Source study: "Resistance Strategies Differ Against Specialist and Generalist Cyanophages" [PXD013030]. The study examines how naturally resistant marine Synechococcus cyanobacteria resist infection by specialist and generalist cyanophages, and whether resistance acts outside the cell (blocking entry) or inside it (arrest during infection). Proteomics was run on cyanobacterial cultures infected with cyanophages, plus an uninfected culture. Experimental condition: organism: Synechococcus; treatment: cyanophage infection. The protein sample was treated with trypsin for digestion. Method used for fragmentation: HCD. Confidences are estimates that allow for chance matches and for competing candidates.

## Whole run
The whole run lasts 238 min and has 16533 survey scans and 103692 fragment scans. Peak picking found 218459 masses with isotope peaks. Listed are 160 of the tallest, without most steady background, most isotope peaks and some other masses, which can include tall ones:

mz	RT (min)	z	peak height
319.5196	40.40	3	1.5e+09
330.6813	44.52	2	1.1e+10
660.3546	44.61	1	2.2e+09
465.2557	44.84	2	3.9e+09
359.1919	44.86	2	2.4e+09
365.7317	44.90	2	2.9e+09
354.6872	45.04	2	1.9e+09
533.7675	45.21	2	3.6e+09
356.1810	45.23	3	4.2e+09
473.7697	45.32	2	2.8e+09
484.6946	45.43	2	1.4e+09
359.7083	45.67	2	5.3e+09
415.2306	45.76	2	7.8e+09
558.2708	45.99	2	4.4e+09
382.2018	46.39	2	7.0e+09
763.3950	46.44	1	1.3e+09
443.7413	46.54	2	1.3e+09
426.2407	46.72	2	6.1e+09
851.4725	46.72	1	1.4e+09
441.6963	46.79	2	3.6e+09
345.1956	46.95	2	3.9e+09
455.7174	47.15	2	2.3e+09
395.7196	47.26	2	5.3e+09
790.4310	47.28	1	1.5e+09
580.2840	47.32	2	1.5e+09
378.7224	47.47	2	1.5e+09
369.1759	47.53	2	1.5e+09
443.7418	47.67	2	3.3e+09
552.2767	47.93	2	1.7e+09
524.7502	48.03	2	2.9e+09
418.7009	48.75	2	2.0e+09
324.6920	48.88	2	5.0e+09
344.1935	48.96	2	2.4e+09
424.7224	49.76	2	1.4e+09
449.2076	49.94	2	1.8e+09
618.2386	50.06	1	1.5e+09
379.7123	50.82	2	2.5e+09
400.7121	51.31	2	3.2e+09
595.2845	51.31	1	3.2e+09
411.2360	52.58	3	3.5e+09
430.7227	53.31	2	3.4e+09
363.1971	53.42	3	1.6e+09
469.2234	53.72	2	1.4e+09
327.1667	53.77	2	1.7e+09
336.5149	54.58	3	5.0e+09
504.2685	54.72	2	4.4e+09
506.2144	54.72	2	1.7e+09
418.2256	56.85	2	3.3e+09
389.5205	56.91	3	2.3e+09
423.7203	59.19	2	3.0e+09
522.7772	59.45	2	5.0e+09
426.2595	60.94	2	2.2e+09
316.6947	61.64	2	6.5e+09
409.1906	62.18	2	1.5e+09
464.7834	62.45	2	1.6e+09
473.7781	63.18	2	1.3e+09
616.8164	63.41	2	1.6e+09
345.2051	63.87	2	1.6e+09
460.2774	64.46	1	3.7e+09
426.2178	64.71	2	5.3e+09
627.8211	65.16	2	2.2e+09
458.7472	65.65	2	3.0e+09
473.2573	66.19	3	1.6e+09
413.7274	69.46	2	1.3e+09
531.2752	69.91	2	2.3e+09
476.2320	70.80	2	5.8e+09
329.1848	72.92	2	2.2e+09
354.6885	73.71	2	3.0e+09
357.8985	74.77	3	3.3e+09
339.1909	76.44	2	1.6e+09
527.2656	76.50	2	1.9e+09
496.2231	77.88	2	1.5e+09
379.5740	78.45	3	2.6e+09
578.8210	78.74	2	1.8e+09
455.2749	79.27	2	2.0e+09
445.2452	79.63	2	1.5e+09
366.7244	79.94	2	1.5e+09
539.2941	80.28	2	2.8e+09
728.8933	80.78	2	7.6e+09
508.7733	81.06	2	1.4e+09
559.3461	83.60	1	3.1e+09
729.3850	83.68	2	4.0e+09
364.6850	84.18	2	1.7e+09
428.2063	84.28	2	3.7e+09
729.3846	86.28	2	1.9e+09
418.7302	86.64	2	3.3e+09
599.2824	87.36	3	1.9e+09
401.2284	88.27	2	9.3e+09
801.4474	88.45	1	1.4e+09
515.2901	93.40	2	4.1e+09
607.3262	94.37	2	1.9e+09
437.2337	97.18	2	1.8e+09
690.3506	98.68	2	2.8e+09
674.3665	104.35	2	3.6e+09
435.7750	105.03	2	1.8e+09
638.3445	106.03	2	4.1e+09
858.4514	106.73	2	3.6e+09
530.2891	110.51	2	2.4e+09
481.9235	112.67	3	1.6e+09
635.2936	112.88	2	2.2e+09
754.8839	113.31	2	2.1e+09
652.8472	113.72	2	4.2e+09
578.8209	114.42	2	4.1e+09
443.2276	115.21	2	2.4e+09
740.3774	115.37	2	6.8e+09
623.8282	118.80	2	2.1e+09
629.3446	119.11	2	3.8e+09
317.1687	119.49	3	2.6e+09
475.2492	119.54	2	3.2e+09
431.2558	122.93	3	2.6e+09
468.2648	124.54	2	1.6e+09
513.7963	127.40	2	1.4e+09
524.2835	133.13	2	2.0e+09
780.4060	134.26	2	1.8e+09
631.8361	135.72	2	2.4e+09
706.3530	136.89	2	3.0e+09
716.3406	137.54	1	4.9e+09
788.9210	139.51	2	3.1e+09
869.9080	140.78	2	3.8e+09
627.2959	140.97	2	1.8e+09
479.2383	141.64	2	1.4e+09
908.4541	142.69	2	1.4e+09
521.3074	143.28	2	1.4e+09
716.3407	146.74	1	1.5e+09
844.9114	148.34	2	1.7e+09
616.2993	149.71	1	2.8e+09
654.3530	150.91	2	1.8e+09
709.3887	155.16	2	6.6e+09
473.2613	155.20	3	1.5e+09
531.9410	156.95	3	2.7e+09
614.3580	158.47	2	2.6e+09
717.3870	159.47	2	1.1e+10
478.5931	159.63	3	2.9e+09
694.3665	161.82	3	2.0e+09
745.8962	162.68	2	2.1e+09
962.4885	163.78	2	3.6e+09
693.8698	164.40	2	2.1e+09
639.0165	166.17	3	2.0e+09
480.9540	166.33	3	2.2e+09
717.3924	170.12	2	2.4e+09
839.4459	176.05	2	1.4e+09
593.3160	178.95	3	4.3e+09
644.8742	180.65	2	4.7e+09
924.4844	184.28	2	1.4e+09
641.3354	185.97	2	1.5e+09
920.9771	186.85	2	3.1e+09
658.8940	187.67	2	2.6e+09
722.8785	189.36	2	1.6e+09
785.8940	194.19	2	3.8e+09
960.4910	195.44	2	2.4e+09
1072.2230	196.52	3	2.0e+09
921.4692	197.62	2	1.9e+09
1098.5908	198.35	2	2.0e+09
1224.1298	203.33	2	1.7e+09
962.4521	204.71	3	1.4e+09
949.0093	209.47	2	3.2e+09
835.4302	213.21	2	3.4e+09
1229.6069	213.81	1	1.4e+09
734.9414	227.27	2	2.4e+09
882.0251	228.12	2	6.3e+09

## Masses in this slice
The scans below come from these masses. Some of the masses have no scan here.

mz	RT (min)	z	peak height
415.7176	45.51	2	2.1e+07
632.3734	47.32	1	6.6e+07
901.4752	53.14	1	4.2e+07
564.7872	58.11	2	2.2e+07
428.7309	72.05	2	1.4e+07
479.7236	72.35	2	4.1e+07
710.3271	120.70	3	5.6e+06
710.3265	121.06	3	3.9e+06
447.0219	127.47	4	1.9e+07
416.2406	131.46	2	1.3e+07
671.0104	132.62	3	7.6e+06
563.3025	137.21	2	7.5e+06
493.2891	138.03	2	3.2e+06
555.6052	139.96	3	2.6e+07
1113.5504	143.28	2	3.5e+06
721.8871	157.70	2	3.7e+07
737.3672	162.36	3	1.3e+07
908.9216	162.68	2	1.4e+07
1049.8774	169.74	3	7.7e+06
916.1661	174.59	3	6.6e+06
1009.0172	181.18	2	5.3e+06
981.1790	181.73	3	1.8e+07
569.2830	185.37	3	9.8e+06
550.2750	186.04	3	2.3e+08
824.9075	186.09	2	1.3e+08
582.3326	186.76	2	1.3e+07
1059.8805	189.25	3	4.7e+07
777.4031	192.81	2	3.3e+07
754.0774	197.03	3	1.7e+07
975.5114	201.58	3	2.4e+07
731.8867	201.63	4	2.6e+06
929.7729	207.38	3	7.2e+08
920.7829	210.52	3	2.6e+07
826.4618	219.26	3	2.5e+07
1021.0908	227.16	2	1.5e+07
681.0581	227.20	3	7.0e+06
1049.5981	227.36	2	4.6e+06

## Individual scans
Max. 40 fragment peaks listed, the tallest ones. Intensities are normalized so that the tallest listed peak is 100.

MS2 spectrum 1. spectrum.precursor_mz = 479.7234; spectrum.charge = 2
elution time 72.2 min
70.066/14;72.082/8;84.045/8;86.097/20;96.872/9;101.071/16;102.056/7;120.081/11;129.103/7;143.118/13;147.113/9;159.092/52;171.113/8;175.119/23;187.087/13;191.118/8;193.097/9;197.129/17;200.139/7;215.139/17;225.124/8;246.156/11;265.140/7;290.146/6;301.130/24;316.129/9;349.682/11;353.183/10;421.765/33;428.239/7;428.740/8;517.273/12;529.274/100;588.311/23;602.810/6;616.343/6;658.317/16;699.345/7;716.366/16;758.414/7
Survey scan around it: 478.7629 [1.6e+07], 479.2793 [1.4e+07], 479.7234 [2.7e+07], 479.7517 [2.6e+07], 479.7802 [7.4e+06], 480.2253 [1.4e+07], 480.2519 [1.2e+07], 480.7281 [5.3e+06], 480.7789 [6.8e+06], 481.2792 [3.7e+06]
Ion assignments:
| m/z | ion |
|---|---|
| 70.07 | immonium P |
| 84.05 | immonium E-H2O |
| 102.06 | immonium E |
| 159.09 | immonium W |
| 175.12 | y1 |
| 246.16 | y2 |
| 265.14 | y5^2+ |
| 301.13 | b3 |
| 316.13 | internal-WE |
| 529.27 | y5 |
| 658.32 | y6 |
Ranking: {"GGWEPGEAR": "firm"}

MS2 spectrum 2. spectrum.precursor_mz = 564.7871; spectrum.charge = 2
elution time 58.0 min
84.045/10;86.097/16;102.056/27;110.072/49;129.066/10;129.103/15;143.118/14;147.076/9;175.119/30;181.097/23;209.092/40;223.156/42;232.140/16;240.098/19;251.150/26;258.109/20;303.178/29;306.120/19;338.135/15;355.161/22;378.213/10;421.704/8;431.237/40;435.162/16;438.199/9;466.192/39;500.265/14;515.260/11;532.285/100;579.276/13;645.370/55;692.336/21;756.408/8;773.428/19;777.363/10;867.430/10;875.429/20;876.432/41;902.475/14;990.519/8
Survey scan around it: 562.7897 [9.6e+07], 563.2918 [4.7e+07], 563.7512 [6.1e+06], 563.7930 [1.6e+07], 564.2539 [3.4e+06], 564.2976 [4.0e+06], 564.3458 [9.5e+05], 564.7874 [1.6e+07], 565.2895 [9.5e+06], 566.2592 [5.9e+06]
Ion assignments:
| m/z | ion |
|---|---|
| 84.05 | immonium E-H2O |
| 86.10 | immonium L/I |
| 102.06 | a1 |
| 175.12 | y1 |
| 209.09 | b2-H2O |
| 240.10 | internal-EQ-H2O |
| 258.11 | internal-EQ |
| 303.18 | y2 |
| 338.14 | b3-H2O |
| 355.16 | internal-PEQ |
| 378.21 | y6-H2O^2+ |
| 431.24 | y3 |
| 466.19 | b4-H2O |
| 500.27 | y8^2+ |
| 515.26 | y4-NH3 |
| 532.29 | y4 |
| 579.28 | b5-H2O |
| 645.37 | y5 |
| 756.41 | y6-NH3 |
| 773.43 | y6 |
| 902.48 | y7 |
Ranking: {"EPEQLTQQR": "firm"}

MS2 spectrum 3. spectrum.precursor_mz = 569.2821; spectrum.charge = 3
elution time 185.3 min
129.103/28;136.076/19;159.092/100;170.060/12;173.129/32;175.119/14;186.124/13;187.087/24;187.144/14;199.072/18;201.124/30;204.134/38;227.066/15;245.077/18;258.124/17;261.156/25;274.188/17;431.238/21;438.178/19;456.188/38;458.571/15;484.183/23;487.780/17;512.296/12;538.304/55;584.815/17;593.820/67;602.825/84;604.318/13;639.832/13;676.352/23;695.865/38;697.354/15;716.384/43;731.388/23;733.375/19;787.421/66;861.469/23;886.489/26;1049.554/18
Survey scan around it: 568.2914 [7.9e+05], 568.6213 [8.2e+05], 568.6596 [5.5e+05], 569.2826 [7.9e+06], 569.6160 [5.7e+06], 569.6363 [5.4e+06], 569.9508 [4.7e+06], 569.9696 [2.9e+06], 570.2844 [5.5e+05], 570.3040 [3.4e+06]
Ion assignments:
| m/z | ion |
|---|---|
| 129.10 | y1-H2O |
| 159.09 | immonium W |
| 186.12 | y2-H2O |
| 204.13 | y2 |
| 227.07 | b2-H2O |
| 245.08 | b2 |
| 258.12 | internal-AW |
| 431.24 | y7^2+ |
| 484.18 | b4-H2O |
| 487.78 | y8^2+ |
| 538.30 | y9^2+ |
| 593.82 | y10-H2O^2+ |
| 602.83 | y10^2+ |
| 676.35 | y6 |
| 695.87 | y11^2+ |
| 731.39 | y12^2+ |
| 861.47 | y7 |
Ranking: {"EDAWETLK[+57.0215]TELEGK": "tentative", "EDAWETLKTE[+57.0215]LEGK": "speculative", "EDAWETLKTELE[+57.0215]GK": "speculative", "EDAWETLKTELEGK[+57.0215]": "speculative"}
Positional isomers that this scan does not fully resolve.

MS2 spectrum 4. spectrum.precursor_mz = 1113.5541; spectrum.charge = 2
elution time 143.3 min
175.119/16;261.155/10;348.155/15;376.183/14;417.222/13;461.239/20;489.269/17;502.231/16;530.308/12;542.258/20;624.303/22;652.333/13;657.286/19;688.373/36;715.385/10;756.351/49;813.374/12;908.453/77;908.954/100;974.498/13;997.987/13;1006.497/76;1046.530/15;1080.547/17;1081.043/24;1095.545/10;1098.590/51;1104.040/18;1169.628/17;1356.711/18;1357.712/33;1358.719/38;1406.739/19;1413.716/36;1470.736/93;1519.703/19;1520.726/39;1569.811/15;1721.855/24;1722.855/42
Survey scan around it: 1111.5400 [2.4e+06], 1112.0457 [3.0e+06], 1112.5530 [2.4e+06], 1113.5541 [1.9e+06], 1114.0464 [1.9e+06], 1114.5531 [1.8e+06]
Ion assignments:
| m/z | ion |
|---|---|
| 175.12 | y1 |
| 417.22 | y3 |
| 530.31 | y4 |
| 542.26 | internal-PSSGNV |
| 657.29 | b7 |
| 688.37 | y6 |
| 756.35 | b8 |
| 813.37 | b9 |
| 974.50 | y20-CH4SO^2+ |
| 997.99 | y20-NH3^2+ |
| 1006.50 | y20^2+ |
| 1098.59 | y10 |
| 1169.63 | y11 |
| 1406.74 | y14-CH4SO |
| 1413.72 | y13 |
| 1470.74 | y14 |
| 1569.81 | y15 |
| 1722.86 | y17-H2O |
Ranking: {"VDPSSGNVGPM[+15.9949]APEAISALQNR": "good"}

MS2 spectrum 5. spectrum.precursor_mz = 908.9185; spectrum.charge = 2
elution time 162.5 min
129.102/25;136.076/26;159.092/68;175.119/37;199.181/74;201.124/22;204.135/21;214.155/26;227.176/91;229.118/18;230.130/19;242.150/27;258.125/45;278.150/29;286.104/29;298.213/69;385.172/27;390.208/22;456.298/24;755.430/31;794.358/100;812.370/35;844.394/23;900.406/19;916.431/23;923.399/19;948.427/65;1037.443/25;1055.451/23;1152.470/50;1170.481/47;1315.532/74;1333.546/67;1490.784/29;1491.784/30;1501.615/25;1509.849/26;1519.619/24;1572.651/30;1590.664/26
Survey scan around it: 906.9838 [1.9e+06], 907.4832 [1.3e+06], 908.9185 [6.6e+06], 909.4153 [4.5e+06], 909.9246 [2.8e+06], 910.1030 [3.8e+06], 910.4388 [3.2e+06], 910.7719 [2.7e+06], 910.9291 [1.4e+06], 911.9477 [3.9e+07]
Ion assignments:
| m/z | ion |
|---|---|
| 136.08 | immonium Y |
| 159.09 | immonium W |
| 175.12 | y1 |
| 199.18 | a2 |
| 227.18 | b2 |
| 230.13 | internal-AW-CO |
| 258.13 | internal-AW |
| 298.21 | b3 |
| 390.21 | y3 |
| 794.36 | y6-H2O |
| 812.37 | y6 |
| 900.41 | prec-NH3^2+ |
| 923.40 | y7-H2O |
| 1037.44 | y8-H2O |
| 1055.45 | y8 |
| 1152.47 | y9-H2O |
| 1170.48 | y9 |
| 1315.53 | y10-H2O |
| 1333.55 | y10 |
| 1501.62 | y11-H2O |
| 1519.62 | y11 |
| 1572.65 | y12-H2O |
| 1590.66 | y12 |
Ranking: {"ILAWYDNEW[+15.9949]GYSQR": "fair"}

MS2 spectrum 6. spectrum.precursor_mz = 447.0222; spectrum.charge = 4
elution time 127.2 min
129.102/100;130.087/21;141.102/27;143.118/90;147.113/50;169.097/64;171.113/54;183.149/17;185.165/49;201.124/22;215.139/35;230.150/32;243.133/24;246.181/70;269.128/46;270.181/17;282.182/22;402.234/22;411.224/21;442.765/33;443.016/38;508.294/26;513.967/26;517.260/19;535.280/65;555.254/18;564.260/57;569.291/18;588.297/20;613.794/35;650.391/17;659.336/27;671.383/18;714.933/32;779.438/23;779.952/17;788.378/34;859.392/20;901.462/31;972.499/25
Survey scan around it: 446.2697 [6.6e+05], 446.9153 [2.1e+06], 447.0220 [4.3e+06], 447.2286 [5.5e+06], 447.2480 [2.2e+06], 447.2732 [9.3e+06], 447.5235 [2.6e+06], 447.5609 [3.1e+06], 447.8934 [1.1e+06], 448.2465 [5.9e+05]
Ion assignments:
| m/z | ion |
|---|---|
| 129.10 | y1-H2O |
| 130.09 | y1-NH3 |
| 147.11 | y1 |
| 246.18 | y2 |
| 411.22 | b4-NH3 |
| 442.77 | prec-NH3^4+ |
| 443.02 | prec-NH3^4+ iso1 |
| 513.97 | b13^3+ |
| 714.93 | y12^2+ |
Ranking: {"KVEAIIRPFKLEDVK": "fair", "KVEAIIRPFKLDEVK": "speculative"}
More than one peptide fits the precursor and some of the fragments.

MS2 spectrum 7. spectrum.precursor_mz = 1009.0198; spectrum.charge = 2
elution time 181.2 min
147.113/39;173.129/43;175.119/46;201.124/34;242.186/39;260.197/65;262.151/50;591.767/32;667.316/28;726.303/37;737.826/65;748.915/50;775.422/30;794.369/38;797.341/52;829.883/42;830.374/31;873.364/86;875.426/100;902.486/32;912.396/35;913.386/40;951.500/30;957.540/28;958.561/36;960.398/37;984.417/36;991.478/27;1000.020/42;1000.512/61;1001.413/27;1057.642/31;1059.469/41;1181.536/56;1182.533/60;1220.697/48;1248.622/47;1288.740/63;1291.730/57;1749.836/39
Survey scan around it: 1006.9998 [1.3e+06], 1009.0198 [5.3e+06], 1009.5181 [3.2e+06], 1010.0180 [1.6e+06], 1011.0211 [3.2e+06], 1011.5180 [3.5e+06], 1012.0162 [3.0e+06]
Ion assignments:
| m/z | ion |
|---|---|
| 147.11 | y1 |
| 242.19 | y2-H2O |
| 260.20 | y2 |
| 726.30 | b7 |
| 737.83 | b14^2+ |
| 794.37 | b15^2+ |
| 797.34 | b8 |
| 829.88 | b16^2+ |
| 951.50 | y18^2+ |
| 958.56 | y9 |
| 960.40 | b9 |
| 1000.02 | prec-H2O^2+ |
| 1000.51 | prec-NH3^2+ |
| 1057.64 | y10 |
| 1059.47 | b10 |
| 1220.70 | y11 |
| 1291.73 | y12 |
Ranking: {"DVGSETHAYVQSAELAVLK": "firm"}

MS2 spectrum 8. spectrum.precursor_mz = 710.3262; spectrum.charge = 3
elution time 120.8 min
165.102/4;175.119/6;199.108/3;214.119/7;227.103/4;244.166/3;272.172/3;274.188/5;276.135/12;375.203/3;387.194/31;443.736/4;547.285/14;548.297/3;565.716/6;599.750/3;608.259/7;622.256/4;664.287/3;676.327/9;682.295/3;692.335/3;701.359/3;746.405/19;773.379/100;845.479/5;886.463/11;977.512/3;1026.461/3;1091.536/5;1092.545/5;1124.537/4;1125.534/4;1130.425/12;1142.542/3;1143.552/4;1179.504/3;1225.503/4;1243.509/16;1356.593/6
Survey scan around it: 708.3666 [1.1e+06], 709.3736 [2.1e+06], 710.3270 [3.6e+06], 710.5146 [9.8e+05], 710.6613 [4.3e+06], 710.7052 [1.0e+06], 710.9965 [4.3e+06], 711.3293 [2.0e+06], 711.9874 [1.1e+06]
Ion assignments:
| m/z | ion |
|---|---|
| 175.12 | y1 |
| 199.11 | internal-PE-CO |
| 227.10 | internal-PE |
| 274.19 | y2 |
| 387.19 | y7^2+ |
| 443.74 | y8^2+ |
| 547.29 | y5 |
| 565.72 | b10^2+ |
| 622.26 | b11^2+ |
| 664.29 | b6-H2O |
| 676.33 | y6 |
| 682.30 | b6 |
| 773.38 | y7 |
| 886.46 | y8 |
| 1130.43 | b10 |
| 1179.50 | b11-CH4SO |
| 1225.50 | b11-H2O |
| 1243.51 | b11 |
| 1356.59 | b12 |
Ranking: {"EMHQGVM[+15.9949]EDGLLPESGEVR": "good"}

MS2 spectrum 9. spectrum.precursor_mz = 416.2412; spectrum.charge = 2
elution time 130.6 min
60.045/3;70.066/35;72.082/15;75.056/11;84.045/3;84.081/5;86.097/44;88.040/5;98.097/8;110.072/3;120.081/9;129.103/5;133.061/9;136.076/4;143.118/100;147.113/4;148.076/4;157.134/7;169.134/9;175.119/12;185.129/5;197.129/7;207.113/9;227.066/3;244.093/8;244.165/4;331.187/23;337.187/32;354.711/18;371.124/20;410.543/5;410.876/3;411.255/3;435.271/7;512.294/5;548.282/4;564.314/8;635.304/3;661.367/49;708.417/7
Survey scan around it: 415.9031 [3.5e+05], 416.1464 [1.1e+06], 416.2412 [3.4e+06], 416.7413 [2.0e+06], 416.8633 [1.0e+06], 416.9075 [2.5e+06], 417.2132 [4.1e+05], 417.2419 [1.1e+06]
Ion assignments: no ion series assigned
Ranking: no peptide assigned

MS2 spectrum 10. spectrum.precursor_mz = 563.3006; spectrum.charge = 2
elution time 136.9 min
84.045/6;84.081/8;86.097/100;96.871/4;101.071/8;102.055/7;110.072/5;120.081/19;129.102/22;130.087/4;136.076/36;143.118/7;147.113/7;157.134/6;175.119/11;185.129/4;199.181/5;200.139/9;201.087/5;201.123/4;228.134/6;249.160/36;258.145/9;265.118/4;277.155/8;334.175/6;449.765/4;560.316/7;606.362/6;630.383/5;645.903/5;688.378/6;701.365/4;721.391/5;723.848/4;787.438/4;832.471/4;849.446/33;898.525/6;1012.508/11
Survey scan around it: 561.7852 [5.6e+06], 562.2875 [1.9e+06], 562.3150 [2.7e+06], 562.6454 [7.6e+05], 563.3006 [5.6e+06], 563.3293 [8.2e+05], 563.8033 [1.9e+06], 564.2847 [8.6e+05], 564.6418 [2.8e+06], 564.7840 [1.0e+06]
Ion assignments:
| m/z | ion |
|---|---|
| 84.08 | immonium K-NH3 |
| 86.10 | immonium L/I |
| 120.08 | immonium F |
| 129.10 | y1-H2O |
| 130.09 | y1-NH3 |
| 136.08 | immonium Y |
| 147.11 | y1 |
| 249.16 | a2 |
| 277.16 | b2 |
| 334.18 | b3 |
| 606.36 | y6 |
| 721.39 | y7 |
| 849.45 | y9 |
| 1012.51 | y10 |
Ranking: {"IYGADGAAFLK": "firm"}

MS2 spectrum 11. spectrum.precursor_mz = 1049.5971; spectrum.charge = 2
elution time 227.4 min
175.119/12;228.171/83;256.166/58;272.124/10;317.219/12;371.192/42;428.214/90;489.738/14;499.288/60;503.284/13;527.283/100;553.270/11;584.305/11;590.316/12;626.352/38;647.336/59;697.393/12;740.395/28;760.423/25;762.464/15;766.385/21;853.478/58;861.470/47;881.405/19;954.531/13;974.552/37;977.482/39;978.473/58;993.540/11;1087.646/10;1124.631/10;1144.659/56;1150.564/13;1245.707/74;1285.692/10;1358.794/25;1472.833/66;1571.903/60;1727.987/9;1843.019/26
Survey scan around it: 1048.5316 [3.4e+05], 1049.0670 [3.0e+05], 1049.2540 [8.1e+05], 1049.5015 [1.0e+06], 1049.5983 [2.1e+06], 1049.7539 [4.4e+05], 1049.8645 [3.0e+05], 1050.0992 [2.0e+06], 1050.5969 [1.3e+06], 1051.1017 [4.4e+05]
Ion assignments:
| m/z | ion |
|---|---|
| 228.17 | a2 |
| 256.17 | b2 |
| 272.12 | internal-VDG |
| 317.22 | y3 |
| 371.19 | b3 |
| 428.21 | b4 |
| 499.29 | a5 |
| 503.28 | y5 |
| 527.28 | b5 |
| 590.32 | y6 |
| 626.35 | b6 |
| 647.34 | y7 |
| 740.40 | b7 |
| 760.42 | y8 |
| 853.48 | b8 |
| 861.47 | y9 |
| 954.53 | b9 |
| 974.55 | y10 |
| 993.54 | b10-H2O |
| 1087.65 | y11 |
| 1124.63 | b11 |
| 1144.66 | y12 |
| 1245.71 | y13 |
| 1358.79 | y14 |
| 1472.83 | y15 |
| 1571.90 | y16 |
| 1727.99 | y18 |
| 1843.02 | y19 |
Ranking: {"[+57.0215]-VVDGVVNLTGLLTLGSGEGLK": "fair"}

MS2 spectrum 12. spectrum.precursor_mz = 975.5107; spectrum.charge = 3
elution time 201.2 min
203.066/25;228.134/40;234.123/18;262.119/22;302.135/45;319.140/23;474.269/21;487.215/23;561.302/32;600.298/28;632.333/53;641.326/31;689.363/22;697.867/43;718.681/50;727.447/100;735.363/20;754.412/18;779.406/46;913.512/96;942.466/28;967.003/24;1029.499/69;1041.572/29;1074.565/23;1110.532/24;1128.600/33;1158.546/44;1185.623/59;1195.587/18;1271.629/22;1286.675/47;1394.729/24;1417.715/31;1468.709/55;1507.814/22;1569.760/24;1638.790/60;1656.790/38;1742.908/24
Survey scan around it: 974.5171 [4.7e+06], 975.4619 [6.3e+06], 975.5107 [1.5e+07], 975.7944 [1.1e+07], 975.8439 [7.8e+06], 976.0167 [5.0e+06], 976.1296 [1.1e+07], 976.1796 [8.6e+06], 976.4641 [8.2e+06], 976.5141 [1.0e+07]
Ion assignments:
| m/z | ion |
|---|---|
| 228.13 | internal-IN |
| 641.33 | b11^2+ |
| 697.87 | b12^2+ |
| 727.45 | y7 |
| 754.41 | b13^2+ |
| 913.51 | y9 |
| 1041.57 | y10 |
| 1128.60 | y11 |
| 1185.62 | y12 |
| 1286.68 | y13 |
| 1394.73 | b12 |
| 1417.72 | y14 |
| 1507.81 | b13 |
Ranking: {"QINDVPDRETLLLMTGSQGEPLAALSR": "good"}

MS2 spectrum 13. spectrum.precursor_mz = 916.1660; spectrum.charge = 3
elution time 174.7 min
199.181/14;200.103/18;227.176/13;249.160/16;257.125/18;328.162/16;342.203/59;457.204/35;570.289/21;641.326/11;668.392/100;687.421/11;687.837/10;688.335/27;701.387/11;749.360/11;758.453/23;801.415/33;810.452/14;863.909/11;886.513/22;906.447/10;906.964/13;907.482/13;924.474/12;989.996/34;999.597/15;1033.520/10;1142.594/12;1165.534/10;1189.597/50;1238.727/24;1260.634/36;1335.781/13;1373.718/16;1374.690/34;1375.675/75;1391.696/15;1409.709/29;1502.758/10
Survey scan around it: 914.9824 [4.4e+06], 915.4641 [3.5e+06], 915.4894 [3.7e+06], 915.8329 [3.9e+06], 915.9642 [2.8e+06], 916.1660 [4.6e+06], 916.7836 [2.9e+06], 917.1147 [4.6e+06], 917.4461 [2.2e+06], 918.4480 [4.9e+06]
Ion assignments:
| m/z | ion |
|---|---|
| 249.16 | a2 |
| 328.16 | internal-QAQ |
| 668.39 | y13^2+ |
| 687.42 | y6 |
| 758.45 | y7 |
| 886.51 | y8 |
| 999.60 | y9 |
| 1238.73 | y12 |
| 1335.78 | y13 |
| 1391.70 | b14-H2O |
| 1409.71 | b14 |
Ranking: {"YLEGVVPHEIGAGSPPAALQAQTVLAR via the M+2 peak": "tentative"}

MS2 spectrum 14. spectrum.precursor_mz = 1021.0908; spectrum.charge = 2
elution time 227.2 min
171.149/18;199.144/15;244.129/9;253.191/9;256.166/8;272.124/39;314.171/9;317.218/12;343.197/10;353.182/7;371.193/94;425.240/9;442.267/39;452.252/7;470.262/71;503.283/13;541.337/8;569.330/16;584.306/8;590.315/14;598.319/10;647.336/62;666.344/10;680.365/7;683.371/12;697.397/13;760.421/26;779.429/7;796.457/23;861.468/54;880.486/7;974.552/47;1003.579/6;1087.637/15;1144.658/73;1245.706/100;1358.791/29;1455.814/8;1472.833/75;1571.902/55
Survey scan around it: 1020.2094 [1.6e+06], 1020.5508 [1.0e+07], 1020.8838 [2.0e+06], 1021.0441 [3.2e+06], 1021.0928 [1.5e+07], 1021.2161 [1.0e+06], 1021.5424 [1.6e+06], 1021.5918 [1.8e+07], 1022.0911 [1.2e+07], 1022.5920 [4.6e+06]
Ion assignments:
| m/z | ion |
|---|---|
| 171.15 | a2 |
| 199.14 | b2 |
| 256.17 | internal-GVV |
| 272.12 | internal-VDG |
| 314.17 | b3 |
| 317.22 | y3 |
| 343.20 | a4 |
| 353.18 | b4-H2O |
| 371.19 | b4 |
| 442.27 | a5 |
| 452.25 | b5-H2O |
| 470.26 | b5 |
| 503.28 | y5 |
| 541.34 | a6 |
| 569.33 | b6 |
| 590.32 | y6 |
| 647.34 | y7 |
| 666.34 | b7-NH3 |
| 683.37 | b7 |
| 760.42 | y8 |
| 779.43 | b8-NH3 |
| 796.46 | b8 |
| 861.47 | y9 |
| 880.49 | b9-NH3 |
| 974.55 | y10 |
| 1087.64 | y11 |
| 1144.66 | y12 |
| 1245.71 | y13 |
| 1358.79 | y14 |
| 1455.81 | y15-NH3 |
| 1472.83 | y15 |
| 1571.90 | y16 |
Ranking: {"VVDGVVNLTGLLTLGSGEGLK": "good"}

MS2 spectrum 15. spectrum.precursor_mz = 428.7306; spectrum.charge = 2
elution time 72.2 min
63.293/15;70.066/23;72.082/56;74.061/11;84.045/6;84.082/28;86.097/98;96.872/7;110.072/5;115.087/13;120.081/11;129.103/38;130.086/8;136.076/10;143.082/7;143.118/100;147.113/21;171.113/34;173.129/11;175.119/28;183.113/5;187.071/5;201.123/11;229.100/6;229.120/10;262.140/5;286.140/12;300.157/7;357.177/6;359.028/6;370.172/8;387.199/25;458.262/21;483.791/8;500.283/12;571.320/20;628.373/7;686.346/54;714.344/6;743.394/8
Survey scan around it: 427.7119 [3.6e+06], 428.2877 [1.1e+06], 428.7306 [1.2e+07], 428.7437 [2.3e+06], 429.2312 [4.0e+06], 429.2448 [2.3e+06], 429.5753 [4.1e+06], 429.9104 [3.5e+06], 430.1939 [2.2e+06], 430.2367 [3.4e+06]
Ion assignments:
| m/z | ion |
|---|---|
| 70.07 | immonium P |
| 72.08 | immonium V |
| 86.10 | immonium L/I |
| 143.12 | a2 |
| 171.11 | b2 |
| 175.12 | y1 |
| 187.07 | internal-DA |
| 286.14 | b3 |
| 300.16 | internal-DAL |
| 357.18 | b4 |
| 370.17 | y3-NH3 |
| 387.20 | y3 |
| 500.28 | y4 |
| 571.32 | y5 |
| 686.35 | y6 |
Ranking: {"AVDALPDR": "firm"}

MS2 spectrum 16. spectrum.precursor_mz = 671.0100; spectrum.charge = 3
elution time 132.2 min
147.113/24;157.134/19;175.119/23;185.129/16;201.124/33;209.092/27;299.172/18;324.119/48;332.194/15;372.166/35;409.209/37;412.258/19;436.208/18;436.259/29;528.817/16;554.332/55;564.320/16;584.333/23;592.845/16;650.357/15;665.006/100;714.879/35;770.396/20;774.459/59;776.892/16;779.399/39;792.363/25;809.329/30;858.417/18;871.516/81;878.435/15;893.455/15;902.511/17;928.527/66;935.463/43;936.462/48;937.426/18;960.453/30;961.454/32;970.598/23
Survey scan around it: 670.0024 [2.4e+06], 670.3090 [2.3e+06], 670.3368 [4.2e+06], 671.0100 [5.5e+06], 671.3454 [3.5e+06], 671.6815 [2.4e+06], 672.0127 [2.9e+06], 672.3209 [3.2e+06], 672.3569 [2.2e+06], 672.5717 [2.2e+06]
Ion assignments:
| m/z | ion |
|---|---|
| 147.11 | y1 |
| 157.13 | internal-IA-CO |
| 185.13 | internal-IA |
| 209.09 | b2-NH3 |
| 324.12 | b3-NH3 |
| 436.26 | y8^2+ |
| 528.82 | y10^2+ |
| 564.32 | y5 |
| 584.33 | y11-NH3^2+ |
| 592.85 | y11^2+ |
| 650.36 | y12^2+ |
| 665.01 | prec-H2O^3+ |
| 714.88 | y13^2+ |
| 770.40 | y14-H2O^2+ |
| 774.46 | y7 |
| 779.40 | y14^2+ |
| 809.33 | b7-H2O |
| 871.52 | y8 |
| 893.46 | y16^2+ |
| 928.53 | y9 |
Ranking: {"QPDLEEDQKGPPIAQAFK": "firm"}

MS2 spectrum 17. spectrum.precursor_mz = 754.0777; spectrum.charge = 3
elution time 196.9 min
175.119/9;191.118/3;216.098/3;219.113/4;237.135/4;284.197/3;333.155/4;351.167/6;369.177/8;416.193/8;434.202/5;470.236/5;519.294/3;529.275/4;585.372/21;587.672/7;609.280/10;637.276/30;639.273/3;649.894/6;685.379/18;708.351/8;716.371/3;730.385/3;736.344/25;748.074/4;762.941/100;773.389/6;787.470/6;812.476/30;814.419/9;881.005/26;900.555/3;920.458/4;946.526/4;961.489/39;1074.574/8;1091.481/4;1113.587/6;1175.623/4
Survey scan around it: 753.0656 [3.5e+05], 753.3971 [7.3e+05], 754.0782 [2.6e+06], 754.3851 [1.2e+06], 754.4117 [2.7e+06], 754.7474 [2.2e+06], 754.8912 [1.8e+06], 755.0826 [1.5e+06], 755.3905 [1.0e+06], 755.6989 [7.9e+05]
Ion assignments:
| m/z | ion |
|---|---|
| 175.12 | y1 |
| 237.14 | internal-HV |
| 351.17 | b4-H2O |
| 369.18 | b4 |
| 585.37 | y10^2+ |
| 609.28 | a6 |
| 637.28 | b6 |
| 649.89 | y11^2+ |
| 708.35 | a7 |
| 736.34 | b7 |
| 748.07 | prec-H2O^3+ |
| 762.94 | y13^2+ |
| 787.47 | y7 |
| 812.48 | y14^2+ |
| 881.01 | y15^2+ |
| 900.56 | y8 |
| 946.53 | y16^2+ |
| 1091.48 | b10 |
Ranking: {"[-17.0265]-QGLSMHVPEELRLPTLTTVR": "good"}
Looks chimeric with: FANTIFEPIWNR (2+), giving b2 219.11, b3 333.16, b4 434.20, y5 685.38, y6 814.42, b8 920.46, y7 961.49, y8 1074.57, y9 1175.62

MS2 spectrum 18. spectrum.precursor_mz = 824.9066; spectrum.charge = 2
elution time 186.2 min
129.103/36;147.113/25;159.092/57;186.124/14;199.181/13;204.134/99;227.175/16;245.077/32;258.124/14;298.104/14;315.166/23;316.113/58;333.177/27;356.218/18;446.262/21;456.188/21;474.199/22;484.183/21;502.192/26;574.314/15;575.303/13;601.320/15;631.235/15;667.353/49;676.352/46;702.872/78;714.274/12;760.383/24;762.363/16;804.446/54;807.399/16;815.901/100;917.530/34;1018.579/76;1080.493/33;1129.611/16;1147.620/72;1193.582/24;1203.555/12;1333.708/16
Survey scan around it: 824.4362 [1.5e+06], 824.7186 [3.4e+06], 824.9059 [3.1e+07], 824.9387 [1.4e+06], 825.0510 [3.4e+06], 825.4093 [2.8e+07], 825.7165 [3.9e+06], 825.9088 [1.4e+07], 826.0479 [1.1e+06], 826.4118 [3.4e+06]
Ion assignments:
| m/z | ion |
|---|---|
| 129.10 | y1-H2O |
| 147.11 | y1 |
| 159.09 | immonium W |
| 186.12 | y2-H2O |
| 204.13 | y2 |
| 245.08 | b2 |
| 258.12 | internal-AW |
| 298.10 | b3-H2O |
| 315.17 | y3-H2O |
| 316.11 | b3 |
| 333.18 | y3 |
| 446.26 | y4 |
| 474.20 | a4 |
| 484.18 | b4-H2O |
| 502.19 | b4 |
| 574.31 | y10^2+ |
| 575.30 | y5 |
| 631.24 | b5 |
| 667.35 | y11^2+ |
| 676.35 | y6 |
| 702.87 | y12^2+ |
| 714.27 | b6-H2O |
| 760.38 | y13^2+ |
| 804.45 | y7 |
| 815.90 | prec-H2O^2+ |
| 917.53 | y8 |
| 1018.58 | y9 |
| 1129.61 | y10-H2O |
| 1147.62 | y10 |
| 1203.56 | b10 |
| 1333.71 | y11 |
Ranking: {"EDAWETLKTELEGK": "firm"}
Looks chimeric with: LLEVLGESDIQEFR (2+), giving b2 227.18, b3 356.22, y6 807.40, y9 1080.49, y10 1193.58

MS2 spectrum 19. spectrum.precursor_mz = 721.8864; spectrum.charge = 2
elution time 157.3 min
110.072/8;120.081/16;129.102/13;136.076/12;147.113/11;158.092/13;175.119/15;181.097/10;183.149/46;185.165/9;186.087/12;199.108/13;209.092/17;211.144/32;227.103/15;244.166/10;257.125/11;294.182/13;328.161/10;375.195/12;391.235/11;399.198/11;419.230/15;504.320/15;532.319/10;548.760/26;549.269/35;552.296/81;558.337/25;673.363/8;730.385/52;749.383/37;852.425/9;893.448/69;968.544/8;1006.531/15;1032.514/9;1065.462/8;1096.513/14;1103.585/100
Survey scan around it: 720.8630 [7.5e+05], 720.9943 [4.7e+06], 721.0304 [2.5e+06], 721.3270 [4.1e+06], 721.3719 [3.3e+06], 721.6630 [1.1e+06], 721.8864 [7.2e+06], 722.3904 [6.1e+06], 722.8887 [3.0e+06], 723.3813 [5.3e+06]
Ion assignments:
| m/z | ion |
|---|---|
| 136.08 | immonium Y |
| 158.09 | y1-NH3 |
| 175.12 | y1 |
| 183.15 | internal-PI-CO |
| 199.11 | a2 |
| 209.09 | b2-H2O |
| 211.14 | internal-PI |
| 227.10 | b2 |
| 419.23 | b4-H2O |
| 532.32 | b5-H2O |
| 552.30 | y10^2+ |
| 558.34 | y5 |
| 673.36 | y6 |
| 730.39 | y7 |
| 893.45 | y8 |
| 1006.53 | y9 |
| 1103.59 | y10 |
Ranking: {"EPIPLYGDGLNVR": "firm"}

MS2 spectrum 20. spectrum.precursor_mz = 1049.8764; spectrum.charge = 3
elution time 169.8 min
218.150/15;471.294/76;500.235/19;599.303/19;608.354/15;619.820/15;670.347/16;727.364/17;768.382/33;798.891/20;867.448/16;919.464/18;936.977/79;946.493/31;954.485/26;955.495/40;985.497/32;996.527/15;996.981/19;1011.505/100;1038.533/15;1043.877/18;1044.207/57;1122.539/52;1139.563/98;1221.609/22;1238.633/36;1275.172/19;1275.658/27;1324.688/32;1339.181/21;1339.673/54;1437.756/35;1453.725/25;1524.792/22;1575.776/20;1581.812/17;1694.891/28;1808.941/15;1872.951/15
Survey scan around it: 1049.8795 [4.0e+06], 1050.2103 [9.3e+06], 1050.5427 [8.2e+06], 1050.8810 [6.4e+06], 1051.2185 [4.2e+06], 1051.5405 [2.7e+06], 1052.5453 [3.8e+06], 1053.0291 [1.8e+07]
Ion assignments:
| m/z | ion |
|---|---|
| 218.15 | y2 |
| 471.29 | y5 |
| 500.24 | b5 |
| 599.30 | b6 |
| 608.35 | y6 |
| 619.82 | y12^2+ |
| 670.35 | y13^2+ |
| 727.36 | y14^2+ |
| 768.38 | y7 |
| 867.45 | y8 |
| 946.49 | b18-H2O^2+ |
| 954.49 | y9 |
| 955.50 | b18^2+ |
| 985.50 | b9 |
| 996.53 | b19-NH3^2+ |
| 1011.51 | y10 |
| 1043.88 | prec-H2O^3+ |
| 1044.21 | prec-NH3^3+ |
| 1122.54 | y11-NH3 |
| 1139.56 | y11 |
| 1221.61 | y12-NH3 |
| 1238.63 | y12 |
| 1275.17 | y24^2+ |
| 1324.69 | b12 |
| 1339.18 | b25^2+ |
| 1339.67 | y13 |
| 1437.76 | b13 |
| 1453.73 | y14 |
| 1524.79 | b14 |
| 1581.81 | b15 |
| 1694.89 | b16 |
| 1808.94 | b17 |
Ranking: {"GLEEAVTERPELLSGLNTVQGSVC[+57.0215]HPGVAK": "firm"}

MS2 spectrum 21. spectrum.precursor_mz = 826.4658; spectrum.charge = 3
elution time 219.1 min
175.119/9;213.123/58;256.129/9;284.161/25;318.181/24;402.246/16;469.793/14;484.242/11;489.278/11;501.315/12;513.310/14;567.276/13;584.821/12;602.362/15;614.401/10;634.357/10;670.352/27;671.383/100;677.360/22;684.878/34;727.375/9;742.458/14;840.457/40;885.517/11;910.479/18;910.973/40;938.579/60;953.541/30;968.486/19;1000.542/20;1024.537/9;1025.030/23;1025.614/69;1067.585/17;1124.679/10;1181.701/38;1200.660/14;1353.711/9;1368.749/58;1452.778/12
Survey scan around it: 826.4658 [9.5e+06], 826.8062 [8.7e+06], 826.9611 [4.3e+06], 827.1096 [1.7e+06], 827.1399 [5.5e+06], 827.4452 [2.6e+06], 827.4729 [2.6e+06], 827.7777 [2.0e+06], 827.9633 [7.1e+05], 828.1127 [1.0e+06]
Ion assignments:
| m/z | ion |
|---|---|
| 175.12 | y1 |
| 284.16 | internal-VSP |
| 402.25 | y3 |
| 469.79 | y8^2+ |
| 501.32 | y4 |
| 513.31 | y9^2+ |
| 584.82 | b11^2+ |
| 614.40 | y5 |
| 670.35 | b6 |
| 677.36 | b13^2+ |
| 727.38 | b7 |
| 742.46 | y6 |
| 840.46 | b8 |
| 938.58 | y8 |
| 953.54 | b9 |
| 1025.61 | y9 |
| 1067.59 | b10 |
| 1124.68 | y10 |
| 1181.70 | y11 |
| 1353.71 | b13 |
| 1452.78 | b14 |
Ranking: {"DADRVIGLLNTQGVSPVQLVLNR": "firm"}

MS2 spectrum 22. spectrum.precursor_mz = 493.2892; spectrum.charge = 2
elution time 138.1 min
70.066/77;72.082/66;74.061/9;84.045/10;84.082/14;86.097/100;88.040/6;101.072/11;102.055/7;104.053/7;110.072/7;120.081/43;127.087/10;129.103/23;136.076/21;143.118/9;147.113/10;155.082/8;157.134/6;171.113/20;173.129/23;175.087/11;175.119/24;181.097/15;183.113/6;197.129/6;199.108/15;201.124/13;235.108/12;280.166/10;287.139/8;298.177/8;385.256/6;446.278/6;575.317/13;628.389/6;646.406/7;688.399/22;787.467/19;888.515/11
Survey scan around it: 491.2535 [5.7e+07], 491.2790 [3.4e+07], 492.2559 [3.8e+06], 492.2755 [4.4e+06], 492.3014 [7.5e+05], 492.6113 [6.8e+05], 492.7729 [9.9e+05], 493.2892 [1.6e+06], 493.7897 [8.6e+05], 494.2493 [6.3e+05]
Ion assignments:
| m/z | ion |
|---|---|
| 70.07 | immonium P |
| 72.08 | immonium V |
| 74.06 | immonium T |
| 84.05 | immonium E-H2O |
| 86.10 | immonium L/I |
| 102.06 | immonium E |
| 171.11 | a2 |
| 173.13 | internal-TV-CO |
| 175.12 | y1 |
| 181.10 | b2-H2O |
| 183.11 | internal-TV-H2O |
| 199.11 | b2 |
| 201.12 | internal-TV |
| 280.17 | b3-H2O |
| 298.18 | b3 |
| 575.32 | y5 |
| 688.40 | y6 |
| 787.47 | y7 |
| 888.52 | y8 |
Ranking: {"PTVLEALSR": "firm"}

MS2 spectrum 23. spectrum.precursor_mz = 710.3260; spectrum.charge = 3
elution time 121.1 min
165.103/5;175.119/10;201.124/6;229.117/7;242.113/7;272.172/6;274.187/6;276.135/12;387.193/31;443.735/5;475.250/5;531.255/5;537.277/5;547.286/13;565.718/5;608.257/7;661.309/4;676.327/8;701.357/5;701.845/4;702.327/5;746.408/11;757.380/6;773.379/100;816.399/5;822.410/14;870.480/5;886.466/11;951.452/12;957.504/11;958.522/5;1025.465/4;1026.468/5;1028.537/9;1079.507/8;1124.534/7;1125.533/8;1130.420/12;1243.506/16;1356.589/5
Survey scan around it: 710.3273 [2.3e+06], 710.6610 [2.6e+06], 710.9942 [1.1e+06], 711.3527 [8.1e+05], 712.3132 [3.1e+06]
Same precursor as scan 8 and at about the same time. Shared peaks include that scan's y1, y2, y5, y6, y7, y7^2+, y8 and y8^2+.
Ion assignments:
| m/z | ion |
|---|---|
| 175.12 | y1 |
| 201.12 | internal-EV-CO |
| 229.12 | internal-EV |
| 274.19 | y2 |
| 387.19 | y7^2+ |
| 443.74 | y8^2+ |
| 547.29 | y5 |
| 565.72 | b10^2+ |
| 676.33 | y6 |
| 773.38 | y7 |
| 886.47 | y8 |
| 1130.42 | b10 |
| 1243.51 | b11 |
| 1356.59 | b12 |
Ranking: {"EMHQGVM[+15.9949]EDGLLPESGEVR": "tentative", "EM[+15.9949]HQGVMEDGLLPESGEVR": "speculative"}
Positional isomers that this scan does not fully resolve.

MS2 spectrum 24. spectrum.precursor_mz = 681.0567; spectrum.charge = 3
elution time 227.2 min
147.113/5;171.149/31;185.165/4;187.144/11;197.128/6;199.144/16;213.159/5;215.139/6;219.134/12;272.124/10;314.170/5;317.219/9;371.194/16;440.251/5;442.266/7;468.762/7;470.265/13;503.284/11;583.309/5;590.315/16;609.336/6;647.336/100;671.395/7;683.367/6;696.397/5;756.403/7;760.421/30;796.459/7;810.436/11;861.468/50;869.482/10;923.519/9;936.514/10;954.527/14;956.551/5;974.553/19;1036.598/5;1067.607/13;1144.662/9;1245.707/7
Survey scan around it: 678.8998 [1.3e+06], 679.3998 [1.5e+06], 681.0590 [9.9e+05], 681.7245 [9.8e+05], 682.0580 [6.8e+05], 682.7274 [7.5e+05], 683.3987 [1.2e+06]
The same neutral mass as scan 14, at another charge and at about the same time. Recurring here: scan 14's y5, y6, y7, y8, y9, y10, y12 and y13.
Ion assignments:
| m/z | ion |
|---|---|
| 147.11 | y1 |
| 171.15 | a2 |
| 187.14 | internal-LT-CO |
| 197.13 | internal-LT-H2O |
| 199.14 | b2 |
| 215.14 | internal-LT |
| 272.12 | internal-VDG |
| 314.17 | b3 |
| 317.22 | y3 |
| 371.19 | b4 |
| 442.27 | a5 |
| 470.27 | b5 |
| 503.28 | y5 |
| 590.32 | y6 |
| 647.34 | y7 |
| 683.37 | b7 |
| 760.42 | y8 |
| 796.46 | b8 |
| 861.47 | y9 |
| 936.51 | b10-H2O |
| 954.53 | b10 |
| 956.55 | y10-H2O |
| 974.55 | y10 |
| 1067.61 | b11 |
| 1144.66 | y12 |
| 1245.71 | y13 |
Ranking: {"VVDGVVNLTGLLTLGSGEGLK": "firm"}

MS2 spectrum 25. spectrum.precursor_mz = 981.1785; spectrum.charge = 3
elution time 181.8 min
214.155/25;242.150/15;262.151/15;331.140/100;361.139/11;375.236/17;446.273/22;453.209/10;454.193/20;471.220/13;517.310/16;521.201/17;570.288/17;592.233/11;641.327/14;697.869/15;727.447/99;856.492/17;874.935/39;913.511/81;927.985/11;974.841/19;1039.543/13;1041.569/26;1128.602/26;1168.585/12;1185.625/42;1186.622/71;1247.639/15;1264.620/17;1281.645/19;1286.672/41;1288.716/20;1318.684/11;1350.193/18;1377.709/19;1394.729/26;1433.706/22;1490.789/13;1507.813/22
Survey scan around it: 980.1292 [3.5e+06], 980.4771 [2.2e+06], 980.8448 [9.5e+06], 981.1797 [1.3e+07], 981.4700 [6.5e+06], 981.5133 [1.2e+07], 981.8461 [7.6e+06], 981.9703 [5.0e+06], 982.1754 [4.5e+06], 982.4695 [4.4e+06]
Ion assignments:
| m/z | ion |
|---|---|
| 214.16 | a2 |
| 242.15 | b2 |
| 262.15 | y2 |
| 375.24 | y3 |
| 446.27 | y4 |
| 453.21 | b4-H2O |
| 454.19 | b4-NH3 |
| 471.22 | b4 |
| 517.31 | y5 |
| 570.29 | b5 |
| 641.33 | b11^2+ |
| 697.87 | b12^2+ |
| 727.45 | y7 |
| 856.49 | y8 |
| 913.51 | y9 |
| 974.84 | prec-H2O^3+ |
| 1041.57 | y10 |
| 1128.60 | y11 |
| 1185.63 | y12 |
| 1186.62 | y12 iso1 |
| 1264.62 | b11-NH3 |
| 1281.65 | b11 |
| 1286.67 | y13 |
| 1350.19 | y25^2+ |
| 1377.71 | b12-NH3 |
| 1394.73 | b12 |
| 1433.71 | y14 |
| 1490.79 | b13-NH3 |
| 1507.81 | b13 |
Ranking: {"QINDVPDRETLLLM[+15.9949]TGSQGEPLAALSR via the M+1 peak": "firm"}

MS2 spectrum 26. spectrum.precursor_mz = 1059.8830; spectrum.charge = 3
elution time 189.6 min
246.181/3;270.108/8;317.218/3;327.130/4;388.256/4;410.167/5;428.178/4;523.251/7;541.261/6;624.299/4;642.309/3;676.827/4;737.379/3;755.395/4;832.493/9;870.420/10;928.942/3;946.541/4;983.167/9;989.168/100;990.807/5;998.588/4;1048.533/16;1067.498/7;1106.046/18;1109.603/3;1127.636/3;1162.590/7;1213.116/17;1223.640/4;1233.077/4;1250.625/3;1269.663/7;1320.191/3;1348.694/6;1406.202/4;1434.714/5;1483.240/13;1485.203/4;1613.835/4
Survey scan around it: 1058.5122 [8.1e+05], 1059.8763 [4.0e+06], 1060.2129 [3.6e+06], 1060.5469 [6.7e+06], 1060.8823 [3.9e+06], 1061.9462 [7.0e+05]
Ion assignments:
| m/z | ion |
|---|---|
| 246.18 | y2 |
| 270.11 | internal-PGD |
| 317.22 | y3 |
| 388.26 | y4 |
| 832.49 | y8 |
| 946.54 | y9 |
| 1048.53 | y19^2+ |
| 1106.05 | y20^2+ |
| 1109.60 | y10 |
| 1162.59 | y21^2+ |
| 1213.12 | y22^2+ |
| 1223.64 | y11 |
| 1269.66 | y23^2+ |
| 1320.19 | y24^2+ |
| 1348.69 | y25^2+ |
| 1613.84 | y14 |
Ranking: {"LVPGNGTITIN[+0.9840]GRPGDNYLNYNPAYIAAVK via the M+1 peak": "good"}

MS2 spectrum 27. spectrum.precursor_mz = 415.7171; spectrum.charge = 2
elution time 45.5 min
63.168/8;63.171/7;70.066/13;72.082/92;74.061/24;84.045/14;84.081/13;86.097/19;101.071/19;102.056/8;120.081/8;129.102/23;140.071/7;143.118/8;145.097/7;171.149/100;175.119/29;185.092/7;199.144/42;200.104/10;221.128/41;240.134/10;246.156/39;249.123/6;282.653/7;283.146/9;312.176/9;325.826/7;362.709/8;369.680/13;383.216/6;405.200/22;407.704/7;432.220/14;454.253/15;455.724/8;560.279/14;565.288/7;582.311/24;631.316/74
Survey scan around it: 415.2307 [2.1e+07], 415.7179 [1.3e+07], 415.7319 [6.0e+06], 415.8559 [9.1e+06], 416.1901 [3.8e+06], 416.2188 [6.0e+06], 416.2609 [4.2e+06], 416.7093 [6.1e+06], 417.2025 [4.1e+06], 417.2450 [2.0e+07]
Ion assignments:
| m/z | ion |
|---|---|
| 74.06 | a1 |
| 84.05 | immonium Q-NH3 |
| 101.07 | immonium Q |
| 120.08 | immonium F |
| 175.12 | y1 |
| 221.13 | a2 |
| 249.12 | b2 |
| 283.15 | y5-NH3^2+ |
| 312.18 | y2 |
| 383.22 | y3 |
| 454.25 | y4 |
| 565.29 | y5-NH3 |
| 582.31 | y5 |
Ranking: {"TFQAAHR": "firm"}

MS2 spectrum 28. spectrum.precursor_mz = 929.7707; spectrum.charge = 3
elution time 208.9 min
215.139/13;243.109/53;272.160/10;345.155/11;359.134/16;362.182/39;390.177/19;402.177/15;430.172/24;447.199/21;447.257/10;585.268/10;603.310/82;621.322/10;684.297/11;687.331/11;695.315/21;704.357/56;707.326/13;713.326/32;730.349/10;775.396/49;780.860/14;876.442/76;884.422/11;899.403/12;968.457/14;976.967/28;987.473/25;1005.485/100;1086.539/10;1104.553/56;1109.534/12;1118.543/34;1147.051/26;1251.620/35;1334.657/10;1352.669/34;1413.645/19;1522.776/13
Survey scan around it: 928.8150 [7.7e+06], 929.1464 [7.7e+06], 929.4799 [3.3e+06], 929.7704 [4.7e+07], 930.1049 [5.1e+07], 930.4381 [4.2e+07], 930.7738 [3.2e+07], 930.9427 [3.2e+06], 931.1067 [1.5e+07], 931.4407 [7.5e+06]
Ion assignments: no ion series assigned
Ranking: not identified

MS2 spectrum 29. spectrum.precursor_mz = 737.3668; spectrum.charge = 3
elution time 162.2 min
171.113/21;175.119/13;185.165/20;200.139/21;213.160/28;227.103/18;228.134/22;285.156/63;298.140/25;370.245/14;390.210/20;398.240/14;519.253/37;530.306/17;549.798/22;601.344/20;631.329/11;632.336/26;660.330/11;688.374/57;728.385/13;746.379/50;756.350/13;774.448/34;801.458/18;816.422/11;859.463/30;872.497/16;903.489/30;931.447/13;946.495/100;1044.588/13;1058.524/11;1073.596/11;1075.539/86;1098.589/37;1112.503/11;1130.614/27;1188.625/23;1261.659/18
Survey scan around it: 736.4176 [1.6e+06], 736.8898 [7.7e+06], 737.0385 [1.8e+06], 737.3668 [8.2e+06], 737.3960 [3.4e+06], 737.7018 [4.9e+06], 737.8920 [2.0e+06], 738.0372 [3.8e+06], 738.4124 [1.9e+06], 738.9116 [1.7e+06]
Against scan 4, this peptide measures about 16.02 Da lighter. Shared peaks include that scan's b8, y1, y4, y6 and y10.
Ion assignments:
| m/z | ion |
|---|---|
| 175.12 | y1 |
| 298.14 | internal-APE |
| 530.31 | y4 |
| 549.80 | y10^2+ |
| 601.34 | y5 |
| 688.37 | y6 |
| 756.35 | b8 |
| 801.46 | y7 |
| 872.50 | y8 |
| 1098.59 | y10 |
| 1112.50 | b12 |
Ranking: {"VDPSSGNVGPMAPEAISALQNR": "good"}
Looks chimeric with: GLNLESLNIETNR (2+), giving b2 171.11, b3 285.16, y3 390.21, b4 398.24, y4 519.25, y5 632.34, y6 746.38, y7 859.46, y8 946.50, y9 1075.54, y10 1188.63

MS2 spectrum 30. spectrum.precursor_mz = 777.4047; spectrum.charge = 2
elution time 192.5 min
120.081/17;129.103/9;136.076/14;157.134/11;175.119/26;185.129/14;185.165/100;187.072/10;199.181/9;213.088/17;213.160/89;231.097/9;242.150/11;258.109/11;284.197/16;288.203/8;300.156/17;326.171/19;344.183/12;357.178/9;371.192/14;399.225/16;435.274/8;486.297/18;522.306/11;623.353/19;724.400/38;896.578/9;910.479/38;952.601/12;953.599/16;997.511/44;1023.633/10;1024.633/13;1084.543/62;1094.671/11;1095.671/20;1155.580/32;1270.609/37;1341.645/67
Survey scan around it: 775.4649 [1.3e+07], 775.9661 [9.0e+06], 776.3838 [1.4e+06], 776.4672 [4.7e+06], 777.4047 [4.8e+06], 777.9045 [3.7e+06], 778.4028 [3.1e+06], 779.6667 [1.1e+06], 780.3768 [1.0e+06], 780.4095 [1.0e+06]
Ion assignments:
| m/z | ion |
|---|---|
| 120.08 | immonium F |
| 157.13 | internal-LA-CO |
| 175.12 | y1 |
| 185.13 | internal-LA |
| 185.17 | a2 |
| 187.07 | internal-AD |
| 213.16 | b2 |
| 258.11 | internal-ADA |
| 284.20 | b3 |
| 288.20 | y2 |
| 300.16 | internal-LAD |
| 371.19 | internal-LADA |
| 399.23 | b4 |
| 435.27 | y3 |
| 522.31 | y4 |
| 623.35 | y5 |
| 724.40 | y6 |
| 910.48 | y7 |
| 997.51 | y8 |
| 1084.54 | y9 |
| 1155.58 | y10 |
| 1270.61 | y11 |
| 1341.65 | y12 |
Ranking: {"VLADASSWTTSFLR": "firm"}

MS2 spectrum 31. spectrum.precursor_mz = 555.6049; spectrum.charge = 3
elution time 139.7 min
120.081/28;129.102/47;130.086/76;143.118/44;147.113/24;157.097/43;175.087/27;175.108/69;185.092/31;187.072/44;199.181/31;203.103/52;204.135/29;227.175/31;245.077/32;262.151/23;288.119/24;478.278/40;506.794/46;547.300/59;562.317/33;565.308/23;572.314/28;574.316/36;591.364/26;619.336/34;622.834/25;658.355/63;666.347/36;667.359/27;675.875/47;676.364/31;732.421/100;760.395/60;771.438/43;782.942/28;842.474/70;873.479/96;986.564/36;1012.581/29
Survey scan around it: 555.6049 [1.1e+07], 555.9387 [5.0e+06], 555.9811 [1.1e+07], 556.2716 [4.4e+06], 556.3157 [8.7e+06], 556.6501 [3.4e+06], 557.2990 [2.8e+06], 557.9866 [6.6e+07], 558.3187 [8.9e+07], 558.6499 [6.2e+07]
Ion assignments:
| m/z | ion |
|---|---|
| 129.10 | y1-H2O |
| 130.09 | y1-NH3 |
| 147.11 | y1 |
| 204.14 | y2 |
| 245.08 | b2 |
| 288.12 | a3 |
| 565.31 | y10-H2O^2+ |
| 574.32 | y10^2+ |
| 666.35 | y11-H2O^2+ |
Ranking: {"EDAW[+15.9949]ETLKTELEGK": "speculative"}

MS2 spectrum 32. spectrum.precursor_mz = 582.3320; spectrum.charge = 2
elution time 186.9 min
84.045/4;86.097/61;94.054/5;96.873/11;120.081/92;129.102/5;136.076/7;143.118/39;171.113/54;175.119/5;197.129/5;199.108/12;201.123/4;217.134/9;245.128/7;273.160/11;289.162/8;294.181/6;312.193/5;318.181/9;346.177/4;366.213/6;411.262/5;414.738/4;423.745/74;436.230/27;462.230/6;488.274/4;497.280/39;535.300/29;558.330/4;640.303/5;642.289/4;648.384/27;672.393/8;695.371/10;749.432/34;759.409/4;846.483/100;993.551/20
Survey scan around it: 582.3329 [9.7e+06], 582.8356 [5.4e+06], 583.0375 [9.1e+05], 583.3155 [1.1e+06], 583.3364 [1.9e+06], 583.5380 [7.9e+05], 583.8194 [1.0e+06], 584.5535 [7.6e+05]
Ion assignments:
| m/z | ion |
|---|---|
| 86.10 | immonium L/I |
| 120.08 | immonium F |
| 143.12 | a2 |
| 171.11 | b2 |
| 175.12 | y1 |
| 199.11 | internal-PT |
| 217.13 | internal-FP-CO |
| 245.13 | internal-FP |
| 289.16 | y3 |
| 294.18 | internal-PTL-H2O |
| 312.19 | internal-PTL |
| 318.18 | b3 |
| 346.18 | internal-FPT |
| 366.21 | y7-H2O^2+ |
| 411.26 | internal-PTLV |
| 414.74 | y8-H2O^2+ |
| 423.75 | y8^2+ |
| 436.23 | y4 |
| 488.27 | y9-H2O^2+ |
| 497.28 | y9^2+ |
| 535.30 | y5 |
| 558.33 | internal-PTLVF |
| 648.38 | y6 |
| 749.43 | y7 |
| 846.48 | y8 |
| 993.55 | y9 |
Ranking: {"AVFPTLVFGGR": "firm"}

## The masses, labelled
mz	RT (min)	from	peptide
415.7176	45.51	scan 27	TFQAAHR
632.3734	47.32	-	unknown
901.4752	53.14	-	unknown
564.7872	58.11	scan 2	EPEQLTQQR
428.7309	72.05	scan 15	AVDALPDR
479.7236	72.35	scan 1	GGWEPGEAR
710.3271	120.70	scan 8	EMHQGVM[+15.9949]EDGLLPESGEVR
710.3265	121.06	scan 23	EMHQGVM[+15.9949]EDGLLPESGEVR (site uncertain)
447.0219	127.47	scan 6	KVEAIIRPFKLEDVK (uncertain)
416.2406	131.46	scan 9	unknown
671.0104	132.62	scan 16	QPDLEEDQKGPPIAQAFK
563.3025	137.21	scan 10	IYGADGAAFLK
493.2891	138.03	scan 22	PTVLEALSR
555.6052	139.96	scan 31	EDAW[+15.9949]ETLKTELEGK (only a guess)
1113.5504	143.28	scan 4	VDPSSGNVGPM[+15.9949]APEAISALQNR
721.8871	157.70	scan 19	EPIPLYGDGLNVR
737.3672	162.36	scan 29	VDPSSGNVGPMAPEAISALQNR
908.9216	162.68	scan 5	ILAWYDNEW[+15.9949]GYSQR (uncertain)
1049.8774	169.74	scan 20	GLEEAVTERPELLSGLNTVQGSVC[+57.0215]HPGVAK
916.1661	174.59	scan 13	YLEGVVPHEIGAGSPPAALQAQTVLAR via the M+2 peak (uncertain)
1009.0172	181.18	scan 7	DVGSETHAYVQSAELAVLK
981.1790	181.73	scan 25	QINDVPDRETLLLM[+15.9949]TGSQGEPLAALSR via the M+1 peak
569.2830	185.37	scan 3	EDAWETLK[+57.0215]TELEGK (only a guess)
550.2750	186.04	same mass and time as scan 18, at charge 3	EDAWETLKTELEGK
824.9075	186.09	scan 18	EDAWETLKTELEGK
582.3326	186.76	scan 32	AVFPTLVFGGR
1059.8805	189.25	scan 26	LVPGNGTITIN[+0.9840]GRPGDNYLNYNPAYIAAVK via the M+1 peak
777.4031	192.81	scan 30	VLADASSWTTSFLR
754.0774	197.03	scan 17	[-17.0265]-QGLSMHVPEELRLPTLTTVR
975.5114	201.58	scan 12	QINDVPDRETLLLMTGSQGEPLAALSR
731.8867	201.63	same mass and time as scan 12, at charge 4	QINDVPDRETLLLMTGSQGEPLAALSR
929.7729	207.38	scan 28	unknown
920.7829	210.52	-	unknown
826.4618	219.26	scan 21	DADRVIGLLNTQGVSPVQLVLNR
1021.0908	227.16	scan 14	VVDGVVNLTGLLTLGSGEGLK
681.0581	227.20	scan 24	VVDGVVNLTGLLTLGSGEGLK
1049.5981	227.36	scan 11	[+57.0215]-VVDGVVNLTGLLTLGSGEGLK (uncertain)